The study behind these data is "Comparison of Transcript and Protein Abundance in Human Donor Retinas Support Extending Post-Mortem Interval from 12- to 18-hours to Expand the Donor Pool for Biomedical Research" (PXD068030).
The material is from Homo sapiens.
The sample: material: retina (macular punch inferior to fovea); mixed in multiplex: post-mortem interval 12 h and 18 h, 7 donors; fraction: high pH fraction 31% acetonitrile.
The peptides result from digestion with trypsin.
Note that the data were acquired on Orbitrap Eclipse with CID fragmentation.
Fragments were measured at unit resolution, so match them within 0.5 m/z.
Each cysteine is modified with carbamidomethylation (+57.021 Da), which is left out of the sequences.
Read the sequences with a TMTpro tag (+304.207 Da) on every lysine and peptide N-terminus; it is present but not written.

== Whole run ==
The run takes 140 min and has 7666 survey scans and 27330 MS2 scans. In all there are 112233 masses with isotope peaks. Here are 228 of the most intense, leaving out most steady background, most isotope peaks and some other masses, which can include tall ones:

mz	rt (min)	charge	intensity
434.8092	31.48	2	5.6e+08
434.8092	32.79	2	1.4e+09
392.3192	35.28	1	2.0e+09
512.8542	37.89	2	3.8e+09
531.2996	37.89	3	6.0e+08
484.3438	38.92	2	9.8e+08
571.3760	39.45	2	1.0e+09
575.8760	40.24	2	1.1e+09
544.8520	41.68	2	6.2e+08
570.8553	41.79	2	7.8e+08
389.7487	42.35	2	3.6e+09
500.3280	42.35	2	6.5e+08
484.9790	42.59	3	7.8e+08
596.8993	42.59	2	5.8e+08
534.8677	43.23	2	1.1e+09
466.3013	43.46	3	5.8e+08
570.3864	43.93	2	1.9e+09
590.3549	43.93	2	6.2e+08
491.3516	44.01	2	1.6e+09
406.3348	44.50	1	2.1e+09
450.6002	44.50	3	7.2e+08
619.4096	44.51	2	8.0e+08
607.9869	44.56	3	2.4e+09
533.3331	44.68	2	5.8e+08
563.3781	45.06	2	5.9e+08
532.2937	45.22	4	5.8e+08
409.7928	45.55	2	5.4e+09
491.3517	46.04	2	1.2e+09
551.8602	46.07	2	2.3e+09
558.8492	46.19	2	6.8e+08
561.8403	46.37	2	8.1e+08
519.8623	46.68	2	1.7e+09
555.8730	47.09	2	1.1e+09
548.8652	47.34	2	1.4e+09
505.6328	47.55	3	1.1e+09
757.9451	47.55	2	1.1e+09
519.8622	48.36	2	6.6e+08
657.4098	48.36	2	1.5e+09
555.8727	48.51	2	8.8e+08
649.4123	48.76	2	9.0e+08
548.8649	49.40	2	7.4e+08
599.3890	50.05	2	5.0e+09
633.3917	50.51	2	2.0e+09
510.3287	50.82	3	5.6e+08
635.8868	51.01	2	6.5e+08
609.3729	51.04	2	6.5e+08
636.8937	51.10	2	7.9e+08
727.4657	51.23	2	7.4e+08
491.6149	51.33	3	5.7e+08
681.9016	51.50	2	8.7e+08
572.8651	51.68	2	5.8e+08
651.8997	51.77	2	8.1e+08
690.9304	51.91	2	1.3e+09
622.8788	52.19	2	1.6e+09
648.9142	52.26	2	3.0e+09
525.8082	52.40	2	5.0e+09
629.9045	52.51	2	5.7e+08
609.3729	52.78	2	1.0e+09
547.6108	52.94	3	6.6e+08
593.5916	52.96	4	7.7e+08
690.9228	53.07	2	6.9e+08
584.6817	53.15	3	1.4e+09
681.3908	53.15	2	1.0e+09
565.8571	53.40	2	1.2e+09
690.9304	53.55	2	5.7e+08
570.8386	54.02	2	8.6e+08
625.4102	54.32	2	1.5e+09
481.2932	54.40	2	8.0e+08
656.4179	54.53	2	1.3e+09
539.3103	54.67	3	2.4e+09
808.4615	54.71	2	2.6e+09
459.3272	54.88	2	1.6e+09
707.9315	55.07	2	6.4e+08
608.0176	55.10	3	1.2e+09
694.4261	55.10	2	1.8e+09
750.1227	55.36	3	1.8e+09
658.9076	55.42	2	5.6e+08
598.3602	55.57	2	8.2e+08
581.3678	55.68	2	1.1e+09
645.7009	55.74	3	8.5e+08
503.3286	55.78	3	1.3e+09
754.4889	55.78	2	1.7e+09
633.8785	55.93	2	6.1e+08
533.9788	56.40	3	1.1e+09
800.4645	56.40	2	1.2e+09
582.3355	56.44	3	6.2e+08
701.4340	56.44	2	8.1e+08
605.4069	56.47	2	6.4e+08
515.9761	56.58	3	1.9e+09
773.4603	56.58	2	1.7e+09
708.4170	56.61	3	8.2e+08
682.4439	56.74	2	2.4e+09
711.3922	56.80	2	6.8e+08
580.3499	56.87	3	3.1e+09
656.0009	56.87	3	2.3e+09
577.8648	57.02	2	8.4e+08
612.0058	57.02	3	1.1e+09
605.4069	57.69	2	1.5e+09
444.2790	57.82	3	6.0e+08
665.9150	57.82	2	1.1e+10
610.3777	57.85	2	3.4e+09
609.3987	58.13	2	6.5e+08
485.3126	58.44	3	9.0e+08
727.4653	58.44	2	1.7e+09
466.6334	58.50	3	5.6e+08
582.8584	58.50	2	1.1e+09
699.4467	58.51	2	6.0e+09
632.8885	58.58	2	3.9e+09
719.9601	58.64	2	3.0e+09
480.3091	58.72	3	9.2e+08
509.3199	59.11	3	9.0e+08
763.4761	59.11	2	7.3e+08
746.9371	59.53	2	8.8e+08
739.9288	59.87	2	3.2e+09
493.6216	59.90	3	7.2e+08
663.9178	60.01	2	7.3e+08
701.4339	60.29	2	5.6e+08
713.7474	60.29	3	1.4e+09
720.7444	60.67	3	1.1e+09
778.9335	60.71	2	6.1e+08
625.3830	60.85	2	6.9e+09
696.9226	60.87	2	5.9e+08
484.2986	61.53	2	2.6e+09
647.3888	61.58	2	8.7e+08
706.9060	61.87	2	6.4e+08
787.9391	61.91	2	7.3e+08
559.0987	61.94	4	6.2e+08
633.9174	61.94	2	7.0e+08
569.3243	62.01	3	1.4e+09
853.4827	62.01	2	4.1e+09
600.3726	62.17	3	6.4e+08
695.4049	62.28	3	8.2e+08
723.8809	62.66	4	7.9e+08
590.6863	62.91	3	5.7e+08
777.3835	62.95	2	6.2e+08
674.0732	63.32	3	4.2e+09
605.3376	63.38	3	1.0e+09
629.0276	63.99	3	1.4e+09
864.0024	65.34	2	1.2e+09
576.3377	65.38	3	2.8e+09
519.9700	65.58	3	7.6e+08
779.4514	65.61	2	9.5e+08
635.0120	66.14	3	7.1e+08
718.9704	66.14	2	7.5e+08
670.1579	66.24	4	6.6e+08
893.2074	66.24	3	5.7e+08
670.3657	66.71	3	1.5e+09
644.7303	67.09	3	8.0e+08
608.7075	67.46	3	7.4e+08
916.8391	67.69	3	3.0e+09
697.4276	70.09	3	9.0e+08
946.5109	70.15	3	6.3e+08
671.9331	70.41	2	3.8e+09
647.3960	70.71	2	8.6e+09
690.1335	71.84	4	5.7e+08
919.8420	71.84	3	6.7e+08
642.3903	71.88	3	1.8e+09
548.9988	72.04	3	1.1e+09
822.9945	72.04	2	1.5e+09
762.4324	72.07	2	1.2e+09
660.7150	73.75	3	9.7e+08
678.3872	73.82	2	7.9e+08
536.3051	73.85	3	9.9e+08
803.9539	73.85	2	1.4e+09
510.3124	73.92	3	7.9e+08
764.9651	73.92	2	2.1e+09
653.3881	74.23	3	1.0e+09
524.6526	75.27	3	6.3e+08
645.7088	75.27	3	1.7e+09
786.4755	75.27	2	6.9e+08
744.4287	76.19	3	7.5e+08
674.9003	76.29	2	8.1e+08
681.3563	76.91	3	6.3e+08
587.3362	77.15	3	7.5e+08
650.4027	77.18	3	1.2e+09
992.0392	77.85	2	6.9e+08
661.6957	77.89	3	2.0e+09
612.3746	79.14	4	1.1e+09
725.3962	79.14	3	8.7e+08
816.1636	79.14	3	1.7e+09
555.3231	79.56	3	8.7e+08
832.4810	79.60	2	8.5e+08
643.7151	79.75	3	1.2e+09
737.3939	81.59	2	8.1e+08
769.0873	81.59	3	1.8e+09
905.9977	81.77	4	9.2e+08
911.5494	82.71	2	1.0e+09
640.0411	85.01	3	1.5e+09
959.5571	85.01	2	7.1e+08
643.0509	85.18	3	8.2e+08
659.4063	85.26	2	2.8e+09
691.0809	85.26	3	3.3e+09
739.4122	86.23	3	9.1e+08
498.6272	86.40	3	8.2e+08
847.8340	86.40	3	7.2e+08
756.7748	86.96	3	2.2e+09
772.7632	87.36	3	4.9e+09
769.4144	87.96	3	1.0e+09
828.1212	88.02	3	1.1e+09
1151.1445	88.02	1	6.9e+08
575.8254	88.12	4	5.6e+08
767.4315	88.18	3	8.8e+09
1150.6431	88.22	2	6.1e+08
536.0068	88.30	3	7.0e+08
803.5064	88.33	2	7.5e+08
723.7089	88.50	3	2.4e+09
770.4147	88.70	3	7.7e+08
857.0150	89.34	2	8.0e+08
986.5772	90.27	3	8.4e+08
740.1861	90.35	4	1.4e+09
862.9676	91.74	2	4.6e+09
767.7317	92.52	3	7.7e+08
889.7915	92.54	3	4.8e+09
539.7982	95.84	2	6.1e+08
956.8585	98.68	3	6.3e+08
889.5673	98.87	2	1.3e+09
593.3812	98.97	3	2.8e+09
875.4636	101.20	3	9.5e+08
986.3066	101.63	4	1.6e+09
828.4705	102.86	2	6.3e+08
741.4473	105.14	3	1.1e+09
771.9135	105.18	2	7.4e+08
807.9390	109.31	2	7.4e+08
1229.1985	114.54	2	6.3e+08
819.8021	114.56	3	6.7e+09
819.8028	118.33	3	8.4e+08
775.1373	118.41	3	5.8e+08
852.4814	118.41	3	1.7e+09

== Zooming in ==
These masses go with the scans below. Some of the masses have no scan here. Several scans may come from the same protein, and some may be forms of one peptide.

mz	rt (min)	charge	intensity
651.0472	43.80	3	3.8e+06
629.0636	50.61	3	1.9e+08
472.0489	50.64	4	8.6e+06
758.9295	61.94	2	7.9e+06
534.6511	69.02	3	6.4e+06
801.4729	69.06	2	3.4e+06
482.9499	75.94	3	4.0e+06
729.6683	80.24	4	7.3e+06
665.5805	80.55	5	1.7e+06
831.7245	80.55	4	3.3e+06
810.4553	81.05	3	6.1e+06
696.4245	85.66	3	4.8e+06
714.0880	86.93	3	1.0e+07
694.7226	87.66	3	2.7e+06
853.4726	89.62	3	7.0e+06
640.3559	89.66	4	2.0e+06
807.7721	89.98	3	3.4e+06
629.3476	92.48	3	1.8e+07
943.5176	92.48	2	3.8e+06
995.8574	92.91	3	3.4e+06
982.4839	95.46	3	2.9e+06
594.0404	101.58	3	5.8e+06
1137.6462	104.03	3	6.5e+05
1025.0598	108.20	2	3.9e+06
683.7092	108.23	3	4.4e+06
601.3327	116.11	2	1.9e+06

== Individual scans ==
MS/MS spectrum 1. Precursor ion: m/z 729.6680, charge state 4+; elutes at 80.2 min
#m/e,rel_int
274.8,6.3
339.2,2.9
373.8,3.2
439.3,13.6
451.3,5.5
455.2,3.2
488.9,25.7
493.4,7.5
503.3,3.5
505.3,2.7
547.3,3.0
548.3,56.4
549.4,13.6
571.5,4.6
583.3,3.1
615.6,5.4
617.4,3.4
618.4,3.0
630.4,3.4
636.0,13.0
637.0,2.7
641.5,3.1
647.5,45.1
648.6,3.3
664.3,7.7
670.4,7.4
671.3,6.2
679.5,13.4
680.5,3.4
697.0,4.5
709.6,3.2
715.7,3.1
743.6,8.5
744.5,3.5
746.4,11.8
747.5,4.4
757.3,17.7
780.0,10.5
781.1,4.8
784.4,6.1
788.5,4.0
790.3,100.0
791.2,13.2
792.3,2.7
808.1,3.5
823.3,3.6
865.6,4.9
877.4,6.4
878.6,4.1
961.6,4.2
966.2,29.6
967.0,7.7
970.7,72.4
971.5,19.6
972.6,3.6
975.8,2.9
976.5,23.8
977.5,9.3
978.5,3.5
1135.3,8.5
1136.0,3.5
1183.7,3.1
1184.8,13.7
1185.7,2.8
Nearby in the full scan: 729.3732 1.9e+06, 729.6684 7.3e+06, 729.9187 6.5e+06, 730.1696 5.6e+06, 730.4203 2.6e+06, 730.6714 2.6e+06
Peptide matches:
#1 SLLQMVPLDEGASERPLQVPK (99%)
Source protein: Inositol polyphosphate 5-phosphatase OCRL (OCRL, Q01968)
Peaks accounted for: b5²⁺ 439.3; y1 451.3; b6²⁺ 488.9; b2 505.3; y2 548.3; y2 isotope 549.4; y3-NH3 630.4; y8²⁺ 636.0; y3 or y15³⁺ 647.5; y9²⁺ 679.5; y11²⁺ 743.6; b4 746.4; b4 isotope 747.5; b12²⁺ 780.0; y12²⁺ 808.1; y13²⁺ 865.6; b5 877.4; b5 isotope 878.6; b15²⁺ 966.2; y15²⁺ 970.7; b6 976.5; b6 isotope 977.5; b18²⁺ 1135.3; b19²⁺ 1184.8

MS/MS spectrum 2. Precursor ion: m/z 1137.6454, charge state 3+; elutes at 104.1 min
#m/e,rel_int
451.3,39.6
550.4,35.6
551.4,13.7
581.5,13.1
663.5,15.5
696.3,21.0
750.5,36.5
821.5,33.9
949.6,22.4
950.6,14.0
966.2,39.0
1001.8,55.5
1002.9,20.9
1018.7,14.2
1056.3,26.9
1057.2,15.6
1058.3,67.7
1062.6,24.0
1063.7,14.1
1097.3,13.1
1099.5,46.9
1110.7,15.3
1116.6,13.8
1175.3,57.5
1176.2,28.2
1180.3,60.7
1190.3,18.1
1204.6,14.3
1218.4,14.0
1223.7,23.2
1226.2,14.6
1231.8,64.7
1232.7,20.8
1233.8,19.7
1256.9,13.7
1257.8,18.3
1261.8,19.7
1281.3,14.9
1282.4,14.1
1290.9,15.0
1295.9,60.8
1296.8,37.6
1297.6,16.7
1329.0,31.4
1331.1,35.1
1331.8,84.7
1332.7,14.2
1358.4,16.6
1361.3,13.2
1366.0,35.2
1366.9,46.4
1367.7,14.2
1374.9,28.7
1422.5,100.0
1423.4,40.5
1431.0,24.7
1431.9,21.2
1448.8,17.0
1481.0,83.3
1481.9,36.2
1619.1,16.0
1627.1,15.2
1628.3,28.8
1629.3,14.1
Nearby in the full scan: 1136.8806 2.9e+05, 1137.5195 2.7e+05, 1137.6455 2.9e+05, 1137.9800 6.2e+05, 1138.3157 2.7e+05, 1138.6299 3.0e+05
Peptide matches:
#1 YLDSDTEKELQALYALQASIVK (99%)
Source protein: Eukaryotic translation initiation factor 4 gamma 3 (EIF4G3, O43432)
Peaks accounted for: y1 451.3; y2 550.4; y2 isotope 551.4; b2 581.5; y3 663.5; b3 696.3; y4 750.5; y5 821.5; y6 949.6; y6 isotope 950.6; b11²⁺ 966.2; b12²⁺ 1001.8; b13²⁺ 1058.3; y7 1062.6; y7 isotope 1063.7; b15²⁺ 1175.3; b16²⁺ 1231.8; b17²⁺ 1295.9; y9 1296.8; y9 isotope 1297.6; b18²⁺ 1331.1; y19²⁺ 1358.4; b19²⁺ 1374.9; b21²⁺ or y11 1481.0

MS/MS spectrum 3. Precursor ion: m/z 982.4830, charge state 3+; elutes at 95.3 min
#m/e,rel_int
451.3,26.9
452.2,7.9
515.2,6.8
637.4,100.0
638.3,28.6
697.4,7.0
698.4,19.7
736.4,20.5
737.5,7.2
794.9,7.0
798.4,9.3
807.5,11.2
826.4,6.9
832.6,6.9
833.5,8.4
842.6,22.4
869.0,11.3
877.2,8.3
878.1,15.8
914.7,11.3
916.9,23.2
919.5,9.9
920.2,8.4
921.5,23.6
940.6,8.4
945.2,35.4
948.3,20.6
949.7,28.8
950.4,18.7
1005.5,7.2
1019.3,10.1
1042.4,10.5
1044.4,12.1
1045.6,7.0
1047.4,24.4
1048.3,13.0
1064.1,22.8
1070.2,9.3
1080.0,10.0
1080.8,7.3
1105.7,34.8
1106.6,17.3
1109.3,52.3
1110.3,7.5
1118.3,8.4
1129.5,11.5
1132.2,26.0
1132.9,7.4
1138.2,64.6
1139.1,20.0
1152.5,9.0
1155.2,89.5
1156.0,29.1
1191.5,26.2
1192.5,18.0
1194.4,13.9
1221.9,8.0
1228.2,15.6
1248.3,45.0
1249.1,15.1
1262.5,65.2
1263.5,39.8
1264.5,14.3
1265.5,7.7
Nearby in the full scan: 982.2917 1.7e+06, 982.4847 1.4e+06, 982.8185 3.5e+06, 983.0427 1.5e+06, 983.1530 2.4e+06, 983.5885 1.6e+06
Peptide matches:
#1 FM[Oxidation]VQSMFAPTDTSDMEAVWK (95%)
Source protein: Vesicle-associated membrane protein-associated protein B/C (VAPB, O95292)
Peaks accounted for: y1 451.3; b1 452.2; y2 637.4; y2 isotope 638.3; b3 698.4; y3 736.4; y3 isotope 737.5; a4 798.4; y4 807.5; b4 826.4; y12-H2O²⁺ 833.5; y12²⁺ 842.6; y13-H2O²⁺ 869.0; y13²⁺ 878.1; y5-NH3 919.5; b15²⁺ 1005.5; b6 1044.4; b6 isotope 1045.6; b16²⁺ 1070.2; b17²⁺ 1105.7; b18²⁺ 1155.2; b7 1191.5; b7 isotope 1192.5; b19²⁺ 1248.3; b8 1262.5; b8 isotope 1263.5

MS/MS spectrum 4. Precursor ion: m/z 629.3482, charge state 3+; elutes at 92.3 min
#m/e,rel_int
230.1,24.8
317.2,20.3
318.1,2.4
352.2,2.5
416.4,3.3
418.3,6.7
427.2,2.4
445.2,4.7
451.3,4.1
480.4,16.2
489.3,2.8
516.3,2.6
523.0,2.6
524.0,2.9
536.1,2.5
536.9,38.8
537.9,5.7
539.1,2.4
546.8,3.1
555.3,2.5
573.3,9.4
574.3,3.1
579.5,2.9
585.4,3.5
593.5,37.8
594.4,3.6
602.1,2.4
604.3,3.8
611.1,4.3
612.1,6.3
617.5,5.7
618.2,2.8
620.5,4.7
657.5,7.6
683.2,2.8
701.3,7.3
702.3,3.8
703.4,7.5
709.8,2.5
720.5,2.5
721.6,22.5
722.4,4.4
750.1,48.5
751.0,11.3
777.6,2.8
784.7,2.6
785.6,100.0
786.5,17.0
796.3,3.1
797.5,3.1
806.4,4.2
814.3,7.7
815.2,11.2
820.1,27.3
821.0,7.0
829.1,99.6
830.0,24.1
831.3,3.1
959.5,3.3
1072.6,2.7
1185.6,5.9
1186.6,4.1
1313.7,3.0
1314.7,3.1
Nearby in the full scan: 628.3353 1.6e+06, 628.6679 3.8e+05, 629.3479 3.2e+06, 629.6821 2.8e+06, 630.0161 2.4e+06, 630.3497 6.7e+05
Peptide matches:
#1 ADIVQQLLQQGASPN (90%)
Source protein: Ankyrin-3 (ANK3, Q12955)
Peaks accounted for: y2 230.1; y3 317.2; y5-H2O 427.2; y5 445.2; b6²⁺ 480.4; b7²⁺ 536.9; y6-H2O 555.3; y6 573.3; y6 isotope 574.3; b8²⁺ 593.5; b3 604.3; b9²⁺ 657.5; y7 701.3; y7 isotope 702.3; b4 703.4; b10²⁺ 721.6; b11²⁺ 750.1; b12²⁺ 785.6; b13-H2O²⁺ 820.1; b13²⁺ 829.1; b5 831.3; b6 959.5; b7 1072.6; b8 1185.6; b8 isotope 1186.6; b9 1313.7; b9 isotope 1314.7

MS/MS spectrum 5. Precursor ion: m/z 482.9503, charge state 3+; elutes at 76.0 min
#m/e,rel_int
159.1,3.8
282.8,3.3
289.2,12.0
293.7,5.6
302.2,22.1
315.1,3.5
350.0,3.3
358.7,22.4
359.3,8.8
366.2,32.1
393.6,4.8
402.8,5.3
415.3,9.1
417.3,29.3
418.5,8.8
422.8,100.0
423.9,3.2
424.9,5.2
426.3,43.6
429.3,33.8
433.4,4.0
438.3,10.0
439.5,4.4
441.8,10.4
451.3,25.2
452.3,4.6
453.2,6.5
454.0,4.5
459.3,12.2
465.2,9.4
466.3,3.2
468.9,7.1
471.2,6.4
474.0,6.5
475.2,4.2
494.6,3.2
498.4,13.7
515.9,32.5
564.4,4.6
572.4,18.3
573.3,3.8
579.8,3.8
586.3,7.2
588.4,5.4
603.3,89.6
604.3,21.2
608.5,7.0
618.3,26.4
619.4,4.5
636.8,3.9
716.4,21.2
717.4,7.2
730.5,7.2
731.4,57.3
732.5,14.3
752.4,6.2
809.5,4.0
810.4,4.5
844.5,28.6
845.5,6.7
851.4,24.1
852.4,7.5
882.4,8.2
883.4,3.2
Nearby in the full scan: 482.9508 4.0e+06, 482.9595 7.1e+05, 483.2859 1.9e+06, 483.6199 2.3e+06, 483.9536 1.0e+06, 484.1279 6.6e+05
Peptide matches:
#1 LAEIIWQNR (99%)
Source protein: Signal transducer and activator of transcription 5A (STAT5A, P42229) (or a close relative)
Peaks accounted for: Imm-W 159.1; y2 289.2; y4²⁺ 302.2; y5²⁺ 358.7; b4²⁺ 366.2; y6²⁺ 415.3; y3 417.3; y3 isotope 418.5; b5²⁺ 422.8; b6²⁺ 515.9; y4-NH3 586.3; y4 603.3; y4 isotope 604.3; b3 618.3; b3 isotope 619.4; y5 716.4; y5 isotope 717.4; b4 731.4; b4 isotope 732.5; b5 844.5; b5 isotope 845.5

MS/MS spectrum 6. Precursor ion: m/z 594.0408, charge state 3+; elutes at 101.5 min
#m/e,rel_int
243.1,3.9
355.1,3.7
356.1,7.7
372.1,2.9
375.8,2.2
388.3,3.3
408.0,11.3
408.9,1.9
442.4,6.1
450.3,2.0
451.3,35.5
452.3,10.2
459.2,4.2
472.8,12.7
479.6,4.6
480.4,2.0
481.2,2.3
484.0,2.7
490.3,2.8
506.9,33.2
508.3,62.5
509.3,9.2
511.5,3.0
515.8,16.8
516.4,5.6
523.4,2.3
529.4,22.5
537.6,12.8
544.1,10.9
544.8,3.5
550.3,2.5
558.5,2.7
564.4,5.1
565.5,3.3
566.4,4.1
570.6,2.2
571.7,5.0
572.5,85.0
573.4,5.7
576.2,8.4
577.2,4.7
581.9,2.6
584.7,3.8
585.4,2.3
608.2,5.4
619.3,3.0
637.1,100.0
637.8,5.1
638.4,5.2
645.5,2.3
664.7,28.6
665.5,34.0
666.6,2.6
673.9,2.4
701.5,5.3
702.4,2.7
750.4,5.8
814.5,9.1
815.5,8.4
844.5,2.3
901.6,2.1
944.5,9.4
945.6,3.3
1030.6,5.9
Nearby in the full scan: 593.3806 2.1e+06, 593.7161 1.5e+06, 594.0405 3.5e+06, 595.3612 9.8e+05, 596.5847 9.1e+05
Peptide matches:
#1 LALVISELEGK (99%)
Source protein: Tripartite motif-containing protein 26 (TRIM26, Q12899)
Peaks accounted for: b5²⁺ 408.0; y1 451.3; y1 isotope 452.3; y2-H2O 490.3; b7-H2O²⁺ 506.9; y2 508.3; y2 isotope 509.3; b7²⁺ 515.8; b8²⁺ 572.5; y3-H2O 619.3; b9²⁺ 637.1; b10²⁺ 665.5; b4 701.5; b4 isotope 702.4; y4 750.4; b5 814.5; b6 901.6; b7 1030.6

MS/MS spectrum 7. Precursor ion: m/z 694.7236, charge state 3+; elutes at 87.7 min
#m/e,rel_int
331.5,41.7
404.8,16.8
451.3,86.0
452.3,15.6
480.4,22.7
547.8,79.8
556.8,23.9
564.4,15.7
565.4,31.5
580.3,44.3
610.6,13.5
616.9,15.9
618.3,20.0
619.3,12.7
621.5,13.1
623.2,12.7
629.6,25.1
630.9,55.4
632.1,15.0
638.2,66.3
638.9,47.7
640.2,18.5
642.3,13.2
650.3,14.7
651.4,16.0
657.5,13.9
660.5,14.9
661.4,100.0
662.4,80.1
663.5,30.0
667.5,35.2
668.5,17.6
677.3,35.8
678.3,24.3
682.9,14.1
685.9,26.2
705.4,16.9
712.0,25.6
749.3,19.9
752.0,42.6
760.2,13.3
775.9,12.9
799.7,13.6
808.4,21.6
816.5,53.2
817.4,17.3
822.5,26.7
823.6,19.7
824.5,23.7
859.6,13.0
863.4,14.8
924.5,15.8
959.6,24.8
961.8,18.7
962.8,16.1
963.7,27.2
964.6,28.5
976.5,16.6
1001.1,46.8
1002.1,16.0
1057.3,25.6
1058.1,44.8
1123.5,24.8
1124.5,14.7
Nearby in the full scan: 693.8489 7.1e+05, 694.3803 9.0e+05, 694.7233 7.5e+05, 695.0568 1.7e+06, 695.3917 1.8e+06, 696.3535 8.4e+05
Peptide matches:
#1 DMVVNLFHELEK (99%)
Source protein: Tuftelin-interacting protein 11 (TFIP11, Q9UBB9)
Peaks accounted for: y1 451.3; y1 isotope 452.3; y2 580.3; y7²⁺ 610.6; b8²⁺ 630.9; b3 650.3; y8²⁺ 667.5; b4 749.3; b10²⁺ 752.0; b11²⁺ 816.5; y4 822.5; b5 863.4; y5 959.6; b6 976.5; b7 1123.5; b7 isotope 1124.5

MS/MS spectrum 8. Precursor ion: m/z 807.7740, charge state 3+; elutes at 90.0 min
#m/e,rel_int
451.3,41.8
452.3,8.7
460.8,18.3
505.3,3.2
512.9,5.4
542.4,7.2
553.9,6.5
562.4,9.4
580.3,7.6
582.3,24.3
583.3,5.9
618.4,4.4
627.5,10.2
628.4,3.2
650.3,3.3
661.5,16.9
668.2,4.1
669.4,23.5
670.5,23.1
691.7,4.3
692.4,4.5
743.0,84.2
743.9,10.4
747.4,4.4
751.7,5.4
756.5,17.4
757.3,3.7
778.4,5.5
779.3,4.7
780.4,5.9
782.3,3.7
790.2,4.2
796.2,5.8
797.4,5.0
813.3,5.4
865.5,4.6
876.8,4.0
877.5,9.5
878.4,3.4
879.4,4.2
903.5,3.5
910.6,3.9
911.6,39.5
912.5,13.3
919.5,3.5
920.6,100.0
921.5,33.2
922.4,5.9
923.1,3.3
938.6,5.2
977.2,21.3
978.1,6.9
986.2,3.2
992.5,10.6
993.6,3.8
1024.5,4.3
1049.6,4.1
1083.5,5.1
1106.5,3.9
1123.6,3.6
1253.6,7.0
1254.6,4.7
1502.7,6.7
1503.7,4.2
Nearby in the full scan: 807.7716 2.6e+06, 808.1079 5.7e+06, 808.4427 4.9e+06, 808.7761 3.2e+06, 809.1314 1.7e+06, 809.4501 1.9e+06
Peptide matches:
#1 TVLCTLGGFEELQSMK (99%)
Source protein: Striatin-interacting protein 1 (STRIP1, Q5VSL9)
Peaks accounted for: y1 451.3; y1 isotope 452.3; b2 505.3; b8²⁺ 553.9; y2 582.3; y2 isotope 583.3; b3 618.4; b9²⁺ 627.5; y3 669.4; b11-H2O²⁺ 747.4; b11²⁺ 756.5; b4 778.4; y4-NH3 780.4; b5 879.4; y5 910.6; b14-H2O²⁺ 911.6; b14²⁺ 920.6; b15-H2O²⁺ 977.2; b6 992.5; b6 isotope 993.6; b7 1049.6; b9 1253.6; b9 isotope 1254.6

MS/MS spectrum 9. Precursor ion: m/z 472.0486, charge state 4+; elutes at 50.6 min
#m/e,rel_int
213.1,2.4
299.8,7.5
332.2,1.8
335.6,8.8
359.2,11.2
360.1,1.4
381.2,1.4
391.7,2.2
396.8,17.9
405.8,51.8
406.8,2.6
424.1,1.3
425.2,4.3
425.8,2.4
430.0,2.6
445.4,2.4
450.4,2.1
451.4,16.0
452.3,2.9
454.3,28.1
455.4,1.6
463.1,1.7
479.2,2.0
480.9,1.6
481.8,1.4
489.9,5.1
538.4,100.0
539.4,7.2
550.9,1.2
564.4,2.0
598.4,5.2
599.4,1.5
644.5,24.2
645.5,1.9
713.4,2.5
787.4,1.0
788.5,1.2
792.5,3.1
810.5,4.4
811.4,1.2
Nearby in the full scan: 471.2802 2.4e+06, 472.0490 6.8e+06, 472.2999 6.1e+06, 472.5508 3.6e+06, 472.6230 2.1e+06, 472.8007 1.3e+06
Peptide matches:
#1 IGKPAPDFK (99%)
Source protein: Peroxiredoxin-2 (PRDX2, P32119)
Peaks accounted for: y2²⁺ 299.8; y4-H2O²⁺ 396.8; y4²⁺ 405.8; y1 451.4; y1 isotope 452.3; b3²⁺ 454.3; y6²⁺ 489.9; b5²⁺ 538.4; y2 598.4; y2 isotope 599.4; b7²⁺ 644.5; y3 713.4; y4-H2O 792.5; y4 810.5; y4 isotope 811.4

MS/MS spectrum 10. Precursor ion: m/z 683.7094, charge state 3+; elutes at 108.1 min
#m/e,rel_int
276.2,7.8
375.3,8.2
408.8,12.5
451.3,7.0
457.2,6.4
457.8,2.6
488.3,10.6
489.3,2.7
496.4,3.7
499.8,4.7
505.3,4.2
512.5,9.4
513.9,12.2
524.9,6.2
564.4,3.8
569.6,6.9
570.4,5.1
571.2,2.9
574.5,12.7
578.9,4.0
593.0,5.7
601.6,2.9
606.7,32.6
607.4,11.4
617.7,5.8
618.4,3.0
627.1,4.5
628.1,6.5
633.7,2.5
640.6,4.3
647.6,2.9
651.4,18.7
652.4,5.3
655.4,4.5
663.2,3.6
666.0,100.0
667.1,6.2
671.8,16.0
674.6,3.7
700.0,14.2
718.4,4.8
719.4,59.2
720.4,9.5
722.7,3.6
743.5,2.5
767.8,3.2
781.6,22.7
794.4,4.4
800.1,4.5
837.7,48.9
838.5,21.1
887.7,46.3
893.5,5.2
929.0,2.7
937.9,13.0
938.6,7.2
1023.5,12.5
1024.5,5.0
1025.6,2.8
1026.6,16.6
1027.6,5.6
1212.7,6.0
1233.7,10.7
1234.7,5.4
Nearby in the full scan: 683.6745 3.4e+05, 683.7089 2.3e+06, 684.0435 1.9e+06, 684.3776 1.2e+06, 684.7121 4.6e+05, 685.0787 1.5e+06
Peptide matches:
#1 EGDLPPLWWYIVTR (99%)
Source protein: NADH dehydrogenase [ubiquinone] 1 beta subcomplex subunit 9 (NDUFB9, Q9Y6M9)
Peaks accounted for: y2 276.2; y3 375.3; b5²⁺ 408.8; y4 488.3; y4 isotope 489.3; y7²⁺ 512.5; b7²⁺ 513.9; b8²⁺ 606.7; y5 651.4; y5 isotope 652.4; y10²⁺ 666.0; b9²⁺ 700.0; b4 719.4; b4 isotope 720.4; y11²⁺ 722.7; b10²⁺ 781.6; b11²⁺ or y6 837.7; b12²⁺ 887.7; b13-H2O²⁺ 929.0; b13²⁺ 937.9; y7 1023.5; y7 isotope 1024.5; b7 1026.6; b7 isotope 1027.6; b8 1212.7; y9 1233.7; y9 isotope 1234.7

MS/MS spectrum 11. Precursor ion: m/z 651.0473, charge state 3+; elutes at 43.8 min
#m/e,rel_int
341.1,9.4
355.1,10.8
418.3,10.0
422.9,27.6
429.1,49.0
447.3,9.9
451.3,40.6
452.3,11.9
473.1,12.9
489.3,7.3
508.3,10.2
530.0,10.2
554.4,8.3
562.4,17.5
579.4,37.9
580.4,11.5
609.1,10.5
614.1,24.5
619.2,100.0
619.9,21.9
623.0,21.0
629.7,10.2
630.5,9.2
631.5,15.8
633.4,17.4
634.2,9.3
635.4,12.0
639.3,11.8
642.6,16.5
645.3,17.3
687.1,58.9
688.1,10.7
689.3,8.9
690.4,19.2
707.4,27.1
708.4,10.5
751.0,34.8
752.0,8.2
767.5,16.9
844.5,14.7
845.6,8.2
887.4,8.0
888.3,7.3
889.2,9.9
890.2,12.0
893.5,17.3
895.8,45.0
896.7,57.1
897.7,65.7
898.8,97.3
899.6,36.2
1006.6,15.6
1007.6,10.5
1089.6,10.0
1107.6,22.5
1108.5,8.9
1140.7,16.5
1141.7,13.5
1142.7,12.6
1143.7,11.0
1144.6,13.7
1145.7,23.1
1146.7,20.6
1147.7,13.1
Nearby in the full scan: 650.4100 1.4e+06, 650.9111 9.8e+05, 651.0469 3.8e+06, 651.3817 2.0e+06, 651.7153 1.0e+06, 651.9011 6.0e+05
Peptide matches:
#1 LASGPYLTHQQK (99%)
Source protein: NADH dehydrogenase [ubiquinone] 1 beta subcomplex subunit 9 (NDUFB9, Q9Y6M9)
Peaks accounted for: b1 418.3; y4²⁺ 422.9; b6²⁺ 447.3; y1 451.3; y1 isotope 452.3; b2 489.3; y6²⁺ 530.0; b8²⁺ 554.4; y2-NH3 562.4; y2 579.4; y2 isotope 580.4; b9²⁺ 623.0; b4 633.4; p-H2O³⁺ 645.3; b10²⁺ 687.1; y3-NH3 690.4; y3 707.4; y3 isotope 708.4; b11²⁺ 751.0; y11²⁺ 767.5; y4 844.5; y4 isotope 845.6; b6 893.5; b7 1006.6; b7 isotope 1007.6; b8-H2O 1089.6; b8 1107.6; b8 isotope 1108.5

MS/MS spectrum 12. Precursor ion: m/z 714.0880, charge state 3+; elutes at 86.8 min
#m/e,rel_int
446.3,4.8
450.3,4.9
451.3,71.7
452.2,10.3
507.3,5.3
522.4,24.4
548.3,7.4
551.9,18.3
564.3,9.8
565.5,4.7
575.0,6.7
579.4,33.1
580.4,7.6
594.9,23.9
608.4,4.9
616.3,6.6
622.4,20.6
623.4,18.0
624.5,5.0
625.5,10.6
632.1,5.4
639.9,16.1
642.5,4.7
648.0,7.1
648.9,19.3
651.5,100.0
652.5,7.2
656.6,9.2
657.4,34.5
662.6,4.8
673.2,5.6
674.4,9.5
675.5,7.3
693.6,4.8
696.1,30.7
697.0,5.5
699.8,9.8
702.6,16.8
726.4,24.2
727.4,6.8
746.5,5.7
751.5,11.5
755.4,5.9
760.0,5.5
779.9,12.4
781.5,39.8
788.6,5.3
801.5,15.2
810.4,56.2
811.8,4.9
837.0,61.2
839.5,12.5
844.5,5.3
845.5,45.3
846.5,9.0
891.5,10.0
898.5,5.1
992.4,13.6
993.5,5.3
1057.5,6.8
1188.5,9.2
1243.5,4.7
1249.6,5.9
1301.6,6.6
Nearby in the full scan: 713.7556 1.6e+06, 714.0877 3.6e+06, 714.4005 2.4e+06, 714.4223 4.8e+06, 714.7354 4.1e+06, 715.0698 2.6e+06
Peptide matches:
#1 ENILASVAFPTEIK (55%)
Source protein: UPF0415 protein C7orf25 (C7orf25, Q9BPX7), if the peptide is right
Peaks accounted for: y5²⁺ 446.3; y1 451.3; y1 isotope 452.2; b7-H2O²⁺ 507.3; b2 548.3; b8²⁺ 551.9; y2 564.3; y2 isotope 565.5; b9²⁺ 625.5; y9-NH3²⁺ or y9-H2O²⁺ 639.9; y3 693.6; b12-H2O²⁺ 779.9; b5 or b13²⁺ 845.5; y5 891.5; b9 1249.6

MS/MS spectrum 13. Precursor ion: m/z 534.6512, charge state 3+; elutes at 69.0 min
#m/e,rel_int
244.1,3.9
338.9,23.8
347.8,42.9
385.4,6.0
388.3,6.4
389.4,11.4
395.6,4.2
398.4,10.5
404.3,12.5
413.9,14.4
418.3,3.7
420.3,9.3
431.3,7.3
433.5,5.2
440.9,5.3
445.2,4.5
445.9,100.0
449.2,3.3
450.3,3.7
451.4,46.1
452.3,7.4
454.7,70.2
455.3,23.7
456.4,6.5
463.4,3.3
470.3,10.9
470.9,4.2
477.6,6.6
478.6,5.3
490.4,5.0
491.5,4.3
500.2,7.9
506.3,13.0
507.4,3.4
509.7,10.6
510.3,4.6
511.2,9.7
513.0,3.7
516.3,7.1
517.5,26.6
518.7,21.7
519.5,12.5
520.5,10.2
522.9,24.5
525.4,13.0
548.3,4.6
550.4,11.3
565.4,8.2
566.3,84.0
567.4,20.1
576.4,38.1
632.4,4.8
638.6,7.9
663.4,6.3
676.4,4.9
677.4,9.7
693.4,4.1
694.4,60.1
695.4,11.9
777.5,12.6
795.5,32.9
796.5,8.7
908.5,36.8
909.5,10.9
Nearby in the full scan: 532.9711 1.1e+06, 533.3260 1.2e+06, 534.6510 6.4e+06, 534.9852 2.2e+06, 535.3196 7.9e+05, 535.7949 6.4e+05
Peptide matches:
#1 IFETLQDK (99%)
Source protein: Tuftelin-interacting protein 11 (TFIP11, Q9UBB9)
Peaks accounted for: y3²⁺ or b3²⁺ 347.8; b4-H2O²⁺ 389.4; b4²⁺ 398.4; y4²⁺ 404.3; b1 418.3; b5-H2O²⁺ or y5-H2O²⁺ 445.9; y1 451.4; y1 isotope 452.3; y5²⁺ or b5²⁺ 454.7; b2 565.4; y2 566.3; y2 isotope 567.4; b7²⁺ 576.4; y3-NH3 or b3-NH3 677.4; y3 or b3 694.4; b4-H2O 777.5; b4 795.5; b4 isotope 796.5; y5 or b5 908.5

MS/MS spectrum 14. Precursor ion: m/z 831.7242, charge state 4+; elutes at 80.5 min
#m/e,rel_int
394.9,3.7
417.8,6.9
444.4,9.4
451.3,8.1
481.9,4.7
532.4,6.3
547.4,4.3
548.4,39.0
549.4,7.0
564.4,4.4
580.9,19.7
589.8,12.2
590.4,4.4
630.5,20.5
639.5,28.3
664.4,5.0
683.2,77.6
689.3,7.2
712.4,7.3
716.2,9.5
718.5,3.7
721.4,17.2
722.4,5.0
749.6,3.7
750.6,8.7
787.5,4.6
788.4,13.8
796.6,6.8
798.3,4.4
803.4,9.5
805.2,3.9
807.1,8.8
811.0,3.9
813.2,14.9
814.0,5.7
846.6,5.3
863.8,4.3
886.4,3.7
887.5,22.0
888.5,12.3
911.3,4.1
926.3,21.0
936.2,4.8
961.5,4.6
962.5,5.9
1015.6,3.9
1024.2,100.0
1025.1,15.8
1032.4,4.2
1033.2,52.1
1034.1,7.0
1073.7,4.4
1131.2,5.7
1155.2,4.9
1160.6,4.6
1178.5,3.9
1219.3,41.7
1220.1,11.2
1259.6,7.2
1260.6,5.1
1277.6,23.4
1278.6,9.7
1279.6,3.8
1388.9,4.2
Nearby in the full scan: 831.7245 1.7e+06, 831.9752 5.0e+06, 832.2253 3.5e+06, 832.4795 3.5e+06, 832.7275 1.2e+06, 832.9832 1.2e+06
Peptide matches:
#1 MTAILQTDVPEEKPFQPELPK (99%)
Source protein: Ankyrin-3 (ANK3, Q12955)
Peaks accounted for: y5²⁺ 444.4; y1 451.3; y2 548.4; y2 isotope 549.4; b8²⁺ 589.8; y8²⁺ 630.5; b9²⁺ 639.5; y12³⁺ 683.2; y13³⁺ 716.2; b4 721.4; b4 isotope 722.4; y15³⁺ 788.4; y9²⁺ 846.6; y5 887.5; y5 isotope 888.5; b6 962.5; y6 1015.6; y12²⁺ 1024.2; b13²⁺ 1033.2; y13²⁺ 1073.7; y14²⁺ 1131.2; b15²⁺ 1155.2; b8-H2O 1160.6; b8 1178.5; b16²⁺ 1219.3; b9 1277.6; b9 isotope 1278.6; b19²⁺ 1388.9

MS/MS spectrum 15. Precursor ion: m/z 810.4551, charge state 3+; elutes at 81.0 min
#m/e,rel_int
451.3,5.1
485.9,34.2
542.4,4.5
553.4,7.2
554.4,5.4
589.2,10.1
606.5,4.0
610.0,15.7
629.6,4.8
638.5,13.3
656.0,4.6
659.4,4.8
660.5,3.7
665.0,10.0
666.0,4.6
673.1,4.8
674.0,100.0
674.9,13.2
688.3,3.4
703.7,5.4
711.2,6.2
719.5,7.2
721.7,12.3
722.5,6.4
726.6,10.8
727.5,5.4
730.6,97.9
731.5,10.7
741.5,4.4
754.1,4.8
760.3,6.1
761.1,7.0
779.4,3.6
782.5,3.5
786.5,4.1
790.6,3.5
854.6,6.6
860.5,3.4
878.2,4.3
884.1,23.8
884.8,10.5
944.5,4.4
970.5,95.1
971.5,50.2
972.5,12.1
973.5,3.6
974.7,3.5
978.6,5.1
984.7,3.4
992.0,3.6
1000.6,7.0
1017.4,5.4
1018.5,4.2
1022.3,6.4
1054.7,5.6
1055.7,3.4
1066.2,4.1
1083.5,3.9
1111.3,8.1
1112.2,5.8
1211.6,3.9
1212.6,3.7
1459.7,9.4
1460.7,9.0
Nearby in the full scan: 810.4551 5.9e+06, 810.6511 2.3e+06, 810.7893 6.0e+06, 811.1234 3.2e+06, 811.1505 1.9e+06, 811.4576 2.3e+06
Peptide matches:
#1 TLSLSGNQLGALPPQLCSLR (90%)
Source protein: Leucine-rich repeat-containing protein 57 (LRRC57, Q8N9N7)
Peaks accounted for: y8²⁺ 485.9; b9²⁺ 610.0; b10²⁺ 638.5; b11-H2O²⁺ 665.0; b11²⁺ 674.0; b4 719.5; b12-H2O²⁺ 721.7; y13²⁺ 726.6; b12²⁺ 730.6; y8 970.5; y8 isotope 971.5; y9 1083.5; y11 1211.6; y11 isotope 1212.6; b12 1459.7; b12 isotope 1460.7

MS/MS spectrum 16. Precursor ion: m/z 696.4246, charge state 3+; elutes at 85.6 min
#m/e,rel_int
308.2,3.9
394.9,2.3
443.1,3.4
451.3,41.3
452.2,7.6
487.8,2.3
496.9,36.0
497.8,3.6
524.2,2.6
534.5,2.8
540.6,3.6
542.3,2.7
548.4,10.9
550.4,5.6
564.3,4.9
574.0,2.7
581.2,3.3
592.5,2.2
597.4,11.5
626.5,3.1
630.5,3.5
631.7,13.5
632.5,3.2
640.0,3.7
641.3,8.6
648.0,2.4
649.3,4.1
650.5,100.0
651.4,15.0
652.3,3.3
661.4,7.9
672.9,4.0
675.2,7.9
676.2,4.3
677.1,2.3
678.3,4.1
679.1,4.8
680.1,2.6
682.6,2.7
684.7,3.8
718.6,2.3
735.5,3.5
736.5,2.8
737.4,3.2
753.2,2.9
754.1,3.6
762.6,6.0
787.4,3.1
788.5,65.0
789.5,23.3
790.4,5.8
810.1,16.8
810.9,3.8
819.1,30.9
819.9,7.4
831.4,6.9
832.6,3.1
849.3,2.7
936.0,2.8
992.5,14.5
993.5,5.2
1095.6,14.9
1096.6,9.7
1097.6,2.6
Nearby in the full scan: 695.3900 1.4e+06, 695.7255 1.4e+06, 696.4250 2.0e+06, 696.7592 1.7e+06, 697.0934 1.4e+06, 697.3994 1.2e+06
Peptide matches:
#1 SILGLPPLPEDSIK (99%)
Source protein: Striatin-interacting protein 1 (STRIP1, Q5VSL9)
Peaks accounted for: y1 451.3; y1 isotope 452.2; y6²⁺ 496.9; b8²⁺ 548.4; y2 564.3; y9-H2O²⁺ 641.3; y9²⁺ 650.5; y3 651.4; y11²⁺ 735.5; b5 788.5; b5 isotope 789.5; b13-H2O²⁺ 810.1; b13²⁺ 819.1; y6 992.5; y6 isotope 993.5; b8 1095.6; b8 isotope 1096.6

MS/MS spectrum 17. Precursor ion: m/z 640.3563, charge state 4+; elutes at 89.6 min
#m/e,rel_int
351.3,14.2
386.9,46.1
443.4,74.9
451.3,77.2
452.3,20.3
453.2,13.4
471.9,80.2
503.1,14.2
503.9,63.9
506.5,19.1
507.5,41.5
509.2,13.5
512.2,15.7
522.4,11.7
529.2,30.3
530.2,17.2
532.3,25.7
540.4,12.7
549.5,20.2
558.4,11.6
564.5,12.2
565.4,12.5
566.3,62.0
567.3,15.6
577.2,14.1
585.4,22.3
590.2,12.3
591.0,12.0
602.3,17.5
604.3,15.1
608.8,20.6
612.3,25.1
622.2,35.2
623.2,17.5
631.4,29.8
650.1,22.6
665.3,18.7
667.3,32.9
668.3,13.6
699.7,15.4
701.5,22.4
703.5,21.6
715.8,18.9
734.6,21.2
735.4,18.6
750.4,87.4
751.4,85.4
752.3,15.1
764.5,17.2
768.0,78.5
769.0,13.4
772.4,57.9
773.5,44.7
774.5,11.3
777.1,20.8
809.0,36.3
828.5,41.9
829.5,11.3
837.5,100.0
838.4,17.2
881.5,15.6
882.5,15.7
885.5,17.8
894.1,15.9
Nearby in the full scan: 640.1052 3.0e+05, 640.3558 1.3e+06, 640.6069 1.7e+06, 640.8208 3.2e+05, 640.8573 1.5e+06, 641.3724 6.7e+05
Peptide matches:
#1 LLAVAIGADCTYPELTDK (99%)
Source protein: Exosome complex exonuclease RRP44 (DIS3, Q9Y2L1)
Peaks accounted for: y1 451.3; y1 isotope 452.3; y6²⁺ 503.9; y2 566.3; y2 isotope 567.3; b3 602.3; y3 667.3; y3 isotope 668.3; b4 701.5; y9²⁺ 715.8; b12-H2O²⁺ 768.0; b5 772.4; b12²⁺ 777.1; y11²⁺ 809.0; y12²⁺ 837.5; y13²⁺ 894.1

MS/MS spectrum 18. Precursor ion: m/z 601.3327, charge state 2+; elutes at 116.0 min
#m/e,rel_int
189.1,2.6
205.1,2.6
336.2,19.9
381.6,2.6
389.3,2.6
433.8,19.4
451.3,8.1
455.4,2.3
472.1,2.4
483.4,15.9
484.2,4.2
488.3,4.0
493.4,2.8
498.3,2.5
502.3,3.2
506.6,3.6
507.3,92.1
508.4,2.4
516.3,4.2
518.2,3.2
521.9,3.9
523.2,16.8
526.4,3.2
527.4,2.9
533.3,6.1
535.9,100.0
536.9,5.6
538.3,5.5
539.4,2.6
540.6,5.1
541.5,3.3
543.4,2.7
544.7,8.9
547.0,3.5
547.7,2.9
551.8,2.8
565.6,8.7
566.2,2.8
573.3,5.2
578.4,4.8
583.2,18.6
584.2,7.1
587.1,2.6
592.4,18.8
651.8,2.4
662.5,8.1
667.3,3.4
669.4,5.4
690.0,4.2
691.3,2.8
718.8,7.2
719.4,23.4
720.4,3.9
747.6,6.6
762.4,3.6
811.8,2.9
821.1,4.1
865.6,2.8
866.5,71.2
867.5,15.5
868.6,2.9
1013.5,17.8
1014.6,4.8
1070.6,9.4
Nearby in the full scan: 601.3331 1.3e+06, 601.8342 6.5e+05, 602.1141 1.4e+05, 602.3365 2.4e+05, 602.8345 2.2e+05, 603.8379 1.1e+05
Peptide matches:
#1 EVWFFGL (99%)
Source protein: Moesin (MSN, P26038) (or a close relative)
Peaks accounted for: y2 189.1; y3 336.2; y4 483.4; y4 isotope 484.2; b2 533.3; p-H2O²⁺ 592.4; y5 669.4; b3 719.4; b3 isotope 720.4; b4 866.5; b4 isotope 867.5; b5 1013.5; b5 isotope 1014.6; b6 1070.6

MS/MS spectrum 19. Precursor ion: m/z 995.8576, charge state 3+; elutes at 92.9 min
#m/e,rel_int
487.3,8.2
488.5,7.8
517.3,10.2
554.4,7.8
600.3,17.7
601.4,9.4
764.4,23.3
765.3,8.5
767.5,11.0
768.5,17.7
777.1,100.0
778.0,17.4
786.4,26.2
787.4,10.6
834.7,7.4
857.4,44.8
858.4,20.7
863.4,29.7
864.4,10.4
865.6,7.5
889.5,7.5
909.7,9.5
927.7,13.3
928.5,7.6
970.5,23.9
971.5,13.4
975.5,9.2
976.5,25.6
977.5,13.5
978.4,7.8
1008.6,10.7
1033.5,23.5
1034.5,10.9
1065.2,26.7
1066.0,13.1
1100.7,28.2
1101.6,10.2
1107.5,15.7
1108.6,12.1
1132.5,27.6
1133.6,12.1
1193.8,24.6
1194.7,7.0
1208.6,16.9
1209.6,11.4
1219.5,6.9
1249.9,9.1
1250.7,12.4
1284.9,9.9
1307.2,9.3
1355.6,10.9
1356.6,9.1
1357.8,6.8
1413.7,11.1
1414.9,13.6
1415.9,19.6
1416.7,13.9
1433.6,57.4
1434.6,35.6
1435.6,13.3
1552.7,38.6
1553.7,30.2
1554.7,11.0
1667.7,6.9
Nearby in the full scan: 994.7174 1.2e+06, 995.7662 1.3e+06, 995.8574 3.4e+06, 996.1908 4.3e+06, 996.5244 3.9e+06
Peptide matches:
#1 LGCEVLGVSVDS[Dehydrated]QFTHLAWINTPR (85%)
Source protein: Peroxiredoxin-2 (PRDX2, P32119)
Peaks accounted for: y4 487.3; b7²⁺ 517.3; y9²⁺ 554.4; y5 600.3; b4 764.4; b4 isotope 765.3; y13²⁺ 777.1; y6 786.4; y6 isotope 787.4; y14²⁺ 834.7; y7 857.4; y7 isotope 858.4; b5 863.4; b5 isotope 864.4; b14²⁺ 889.5; y16²⁺ 927.7; y8 970.5; y8 isotope 971.5; b6 976.5; b6 isotope 977.5; b16²⁺ 1008.6; b7 1033.5; b7 isotope 1034.5; b17²⁺ 1065.2; b18²⁺ 1100.7; y9 1107.5; y9 isotope 1108.6; b8 1132.5; b8 isotope 1133.6; b19²⁺ 1193.8; y10 1208.6; y10 isotope 1209.6; b9 1219.5; y23²⁺ 1284.9; b21²⁺ 1307.2; y11 1355.6; y11 isotope 1356.6; b11 1433.6; b11 isotope 1434.6; y13 1552.7; y13 isotope 1553.7; y14 1667.7

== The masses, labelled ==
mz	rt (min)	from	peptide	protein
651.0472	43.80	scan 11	LASGPYLTHQQK	NDUFB9
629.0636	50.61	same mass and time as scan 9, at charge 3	IGKPAPDFK	PRDX2
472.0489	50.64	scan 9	IGKPAPDFK	PRDX2
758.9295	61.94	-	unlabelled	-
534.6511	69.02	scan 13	IFETLQDK	TFIP11
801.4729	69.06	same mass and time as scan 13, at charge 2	IFETLQDK	TFIP11
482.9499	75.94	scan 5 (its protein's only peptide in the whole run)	LAEIIWQNR	STAT5A (or a close relative) (rests on one peptide)
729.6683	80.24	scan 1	SLLQMVPLDEGASERPLQVPK	OCRL
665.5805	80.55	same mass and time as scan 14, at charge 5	MTAILQTDVPEEKPFQPELPK	ANK3
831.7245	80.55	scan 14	MTAILQTDVPEEKPFQPELPK	ANK3
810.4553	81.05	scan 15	TLSLSGNQLGALPPQLCSLR	LRRC57
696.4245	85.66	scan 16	SILGLPPLPEDSIK	STRIP1
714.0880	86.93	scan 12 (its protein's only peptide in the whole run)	ENILASVAFPTEIK (uncertain)	C7orf25, if the peptide is right (rests on one peptide)
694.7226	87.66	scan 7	DMVVNLFHELEK	TFIP11
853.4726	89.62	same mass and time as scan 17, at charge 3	LLAVAIGADCTYPELTDK	DIS3
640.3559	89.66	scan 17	LLAVAIGADCTYPELTDK	DIS3
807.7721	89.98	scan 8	TVLCTLGGFEELQSMK	STRIP1
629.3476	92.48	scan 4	ADIVQQLLQQGASPN	ANK3
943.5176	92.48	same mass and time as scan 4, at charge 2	ADIVQQLLQQGASPN	ANK3
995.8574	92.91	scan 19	LGCEVLGVSVDS[Dehydrated]QFTHLAWINTPR	PRDX2
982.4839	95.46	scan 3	FM[Oxidation]VQSMFAPTDTSDMEAVWK	VAPB
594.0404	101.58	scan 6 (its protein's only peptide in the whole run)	LALVISELEGK	TRIM26 (rests on one peptide)
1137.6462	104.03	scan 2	YLDSDTEKELQALYALQASIVK	EIF4G3
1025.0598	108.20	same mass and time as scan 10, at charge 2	EGDLPPLWWYIVTR	NDUFB9
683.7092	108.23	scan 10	EGDLPPLWWYIVTR	NDUFB9
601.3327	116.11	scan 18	EVWFFGL	MSN (or a close relative)

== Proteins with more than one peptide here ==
- Scans 4 and 14: 2 peptides of Ankyrin-3 (ANK3, Q12955). These scans cover residues 512-526 and 1915-1935 of its 4377 residues.
- Scans 7 and 13: 2 peptides of Tuftelin-interacting protein 11 (TFIP11, Q9UBB9). These scans cover residues 347-358 and 403-410 of its 837 residues.
- Scans 8 and 16: 2 peptides of Striatin-interacting protein 1 (STRIP1, Q5VSL9). These scans cover residues 293-308 and 313-326 of its 837 residues.
- Scans 9 and 19: 2 peptides of Peroxiredoxin-2 (PRDX2, P32119). These scans cover residues 8-16 and 68-91 of its 198 residues.
- Scans 10 and 11: 2 peptides of NADH dehydrogenase [ubiquinone] 1 beta subcomplex subunit 9 (NDUFB9, Q9Y6M9). These scans cover residues 4-15 and 160-173 of its 179 residues.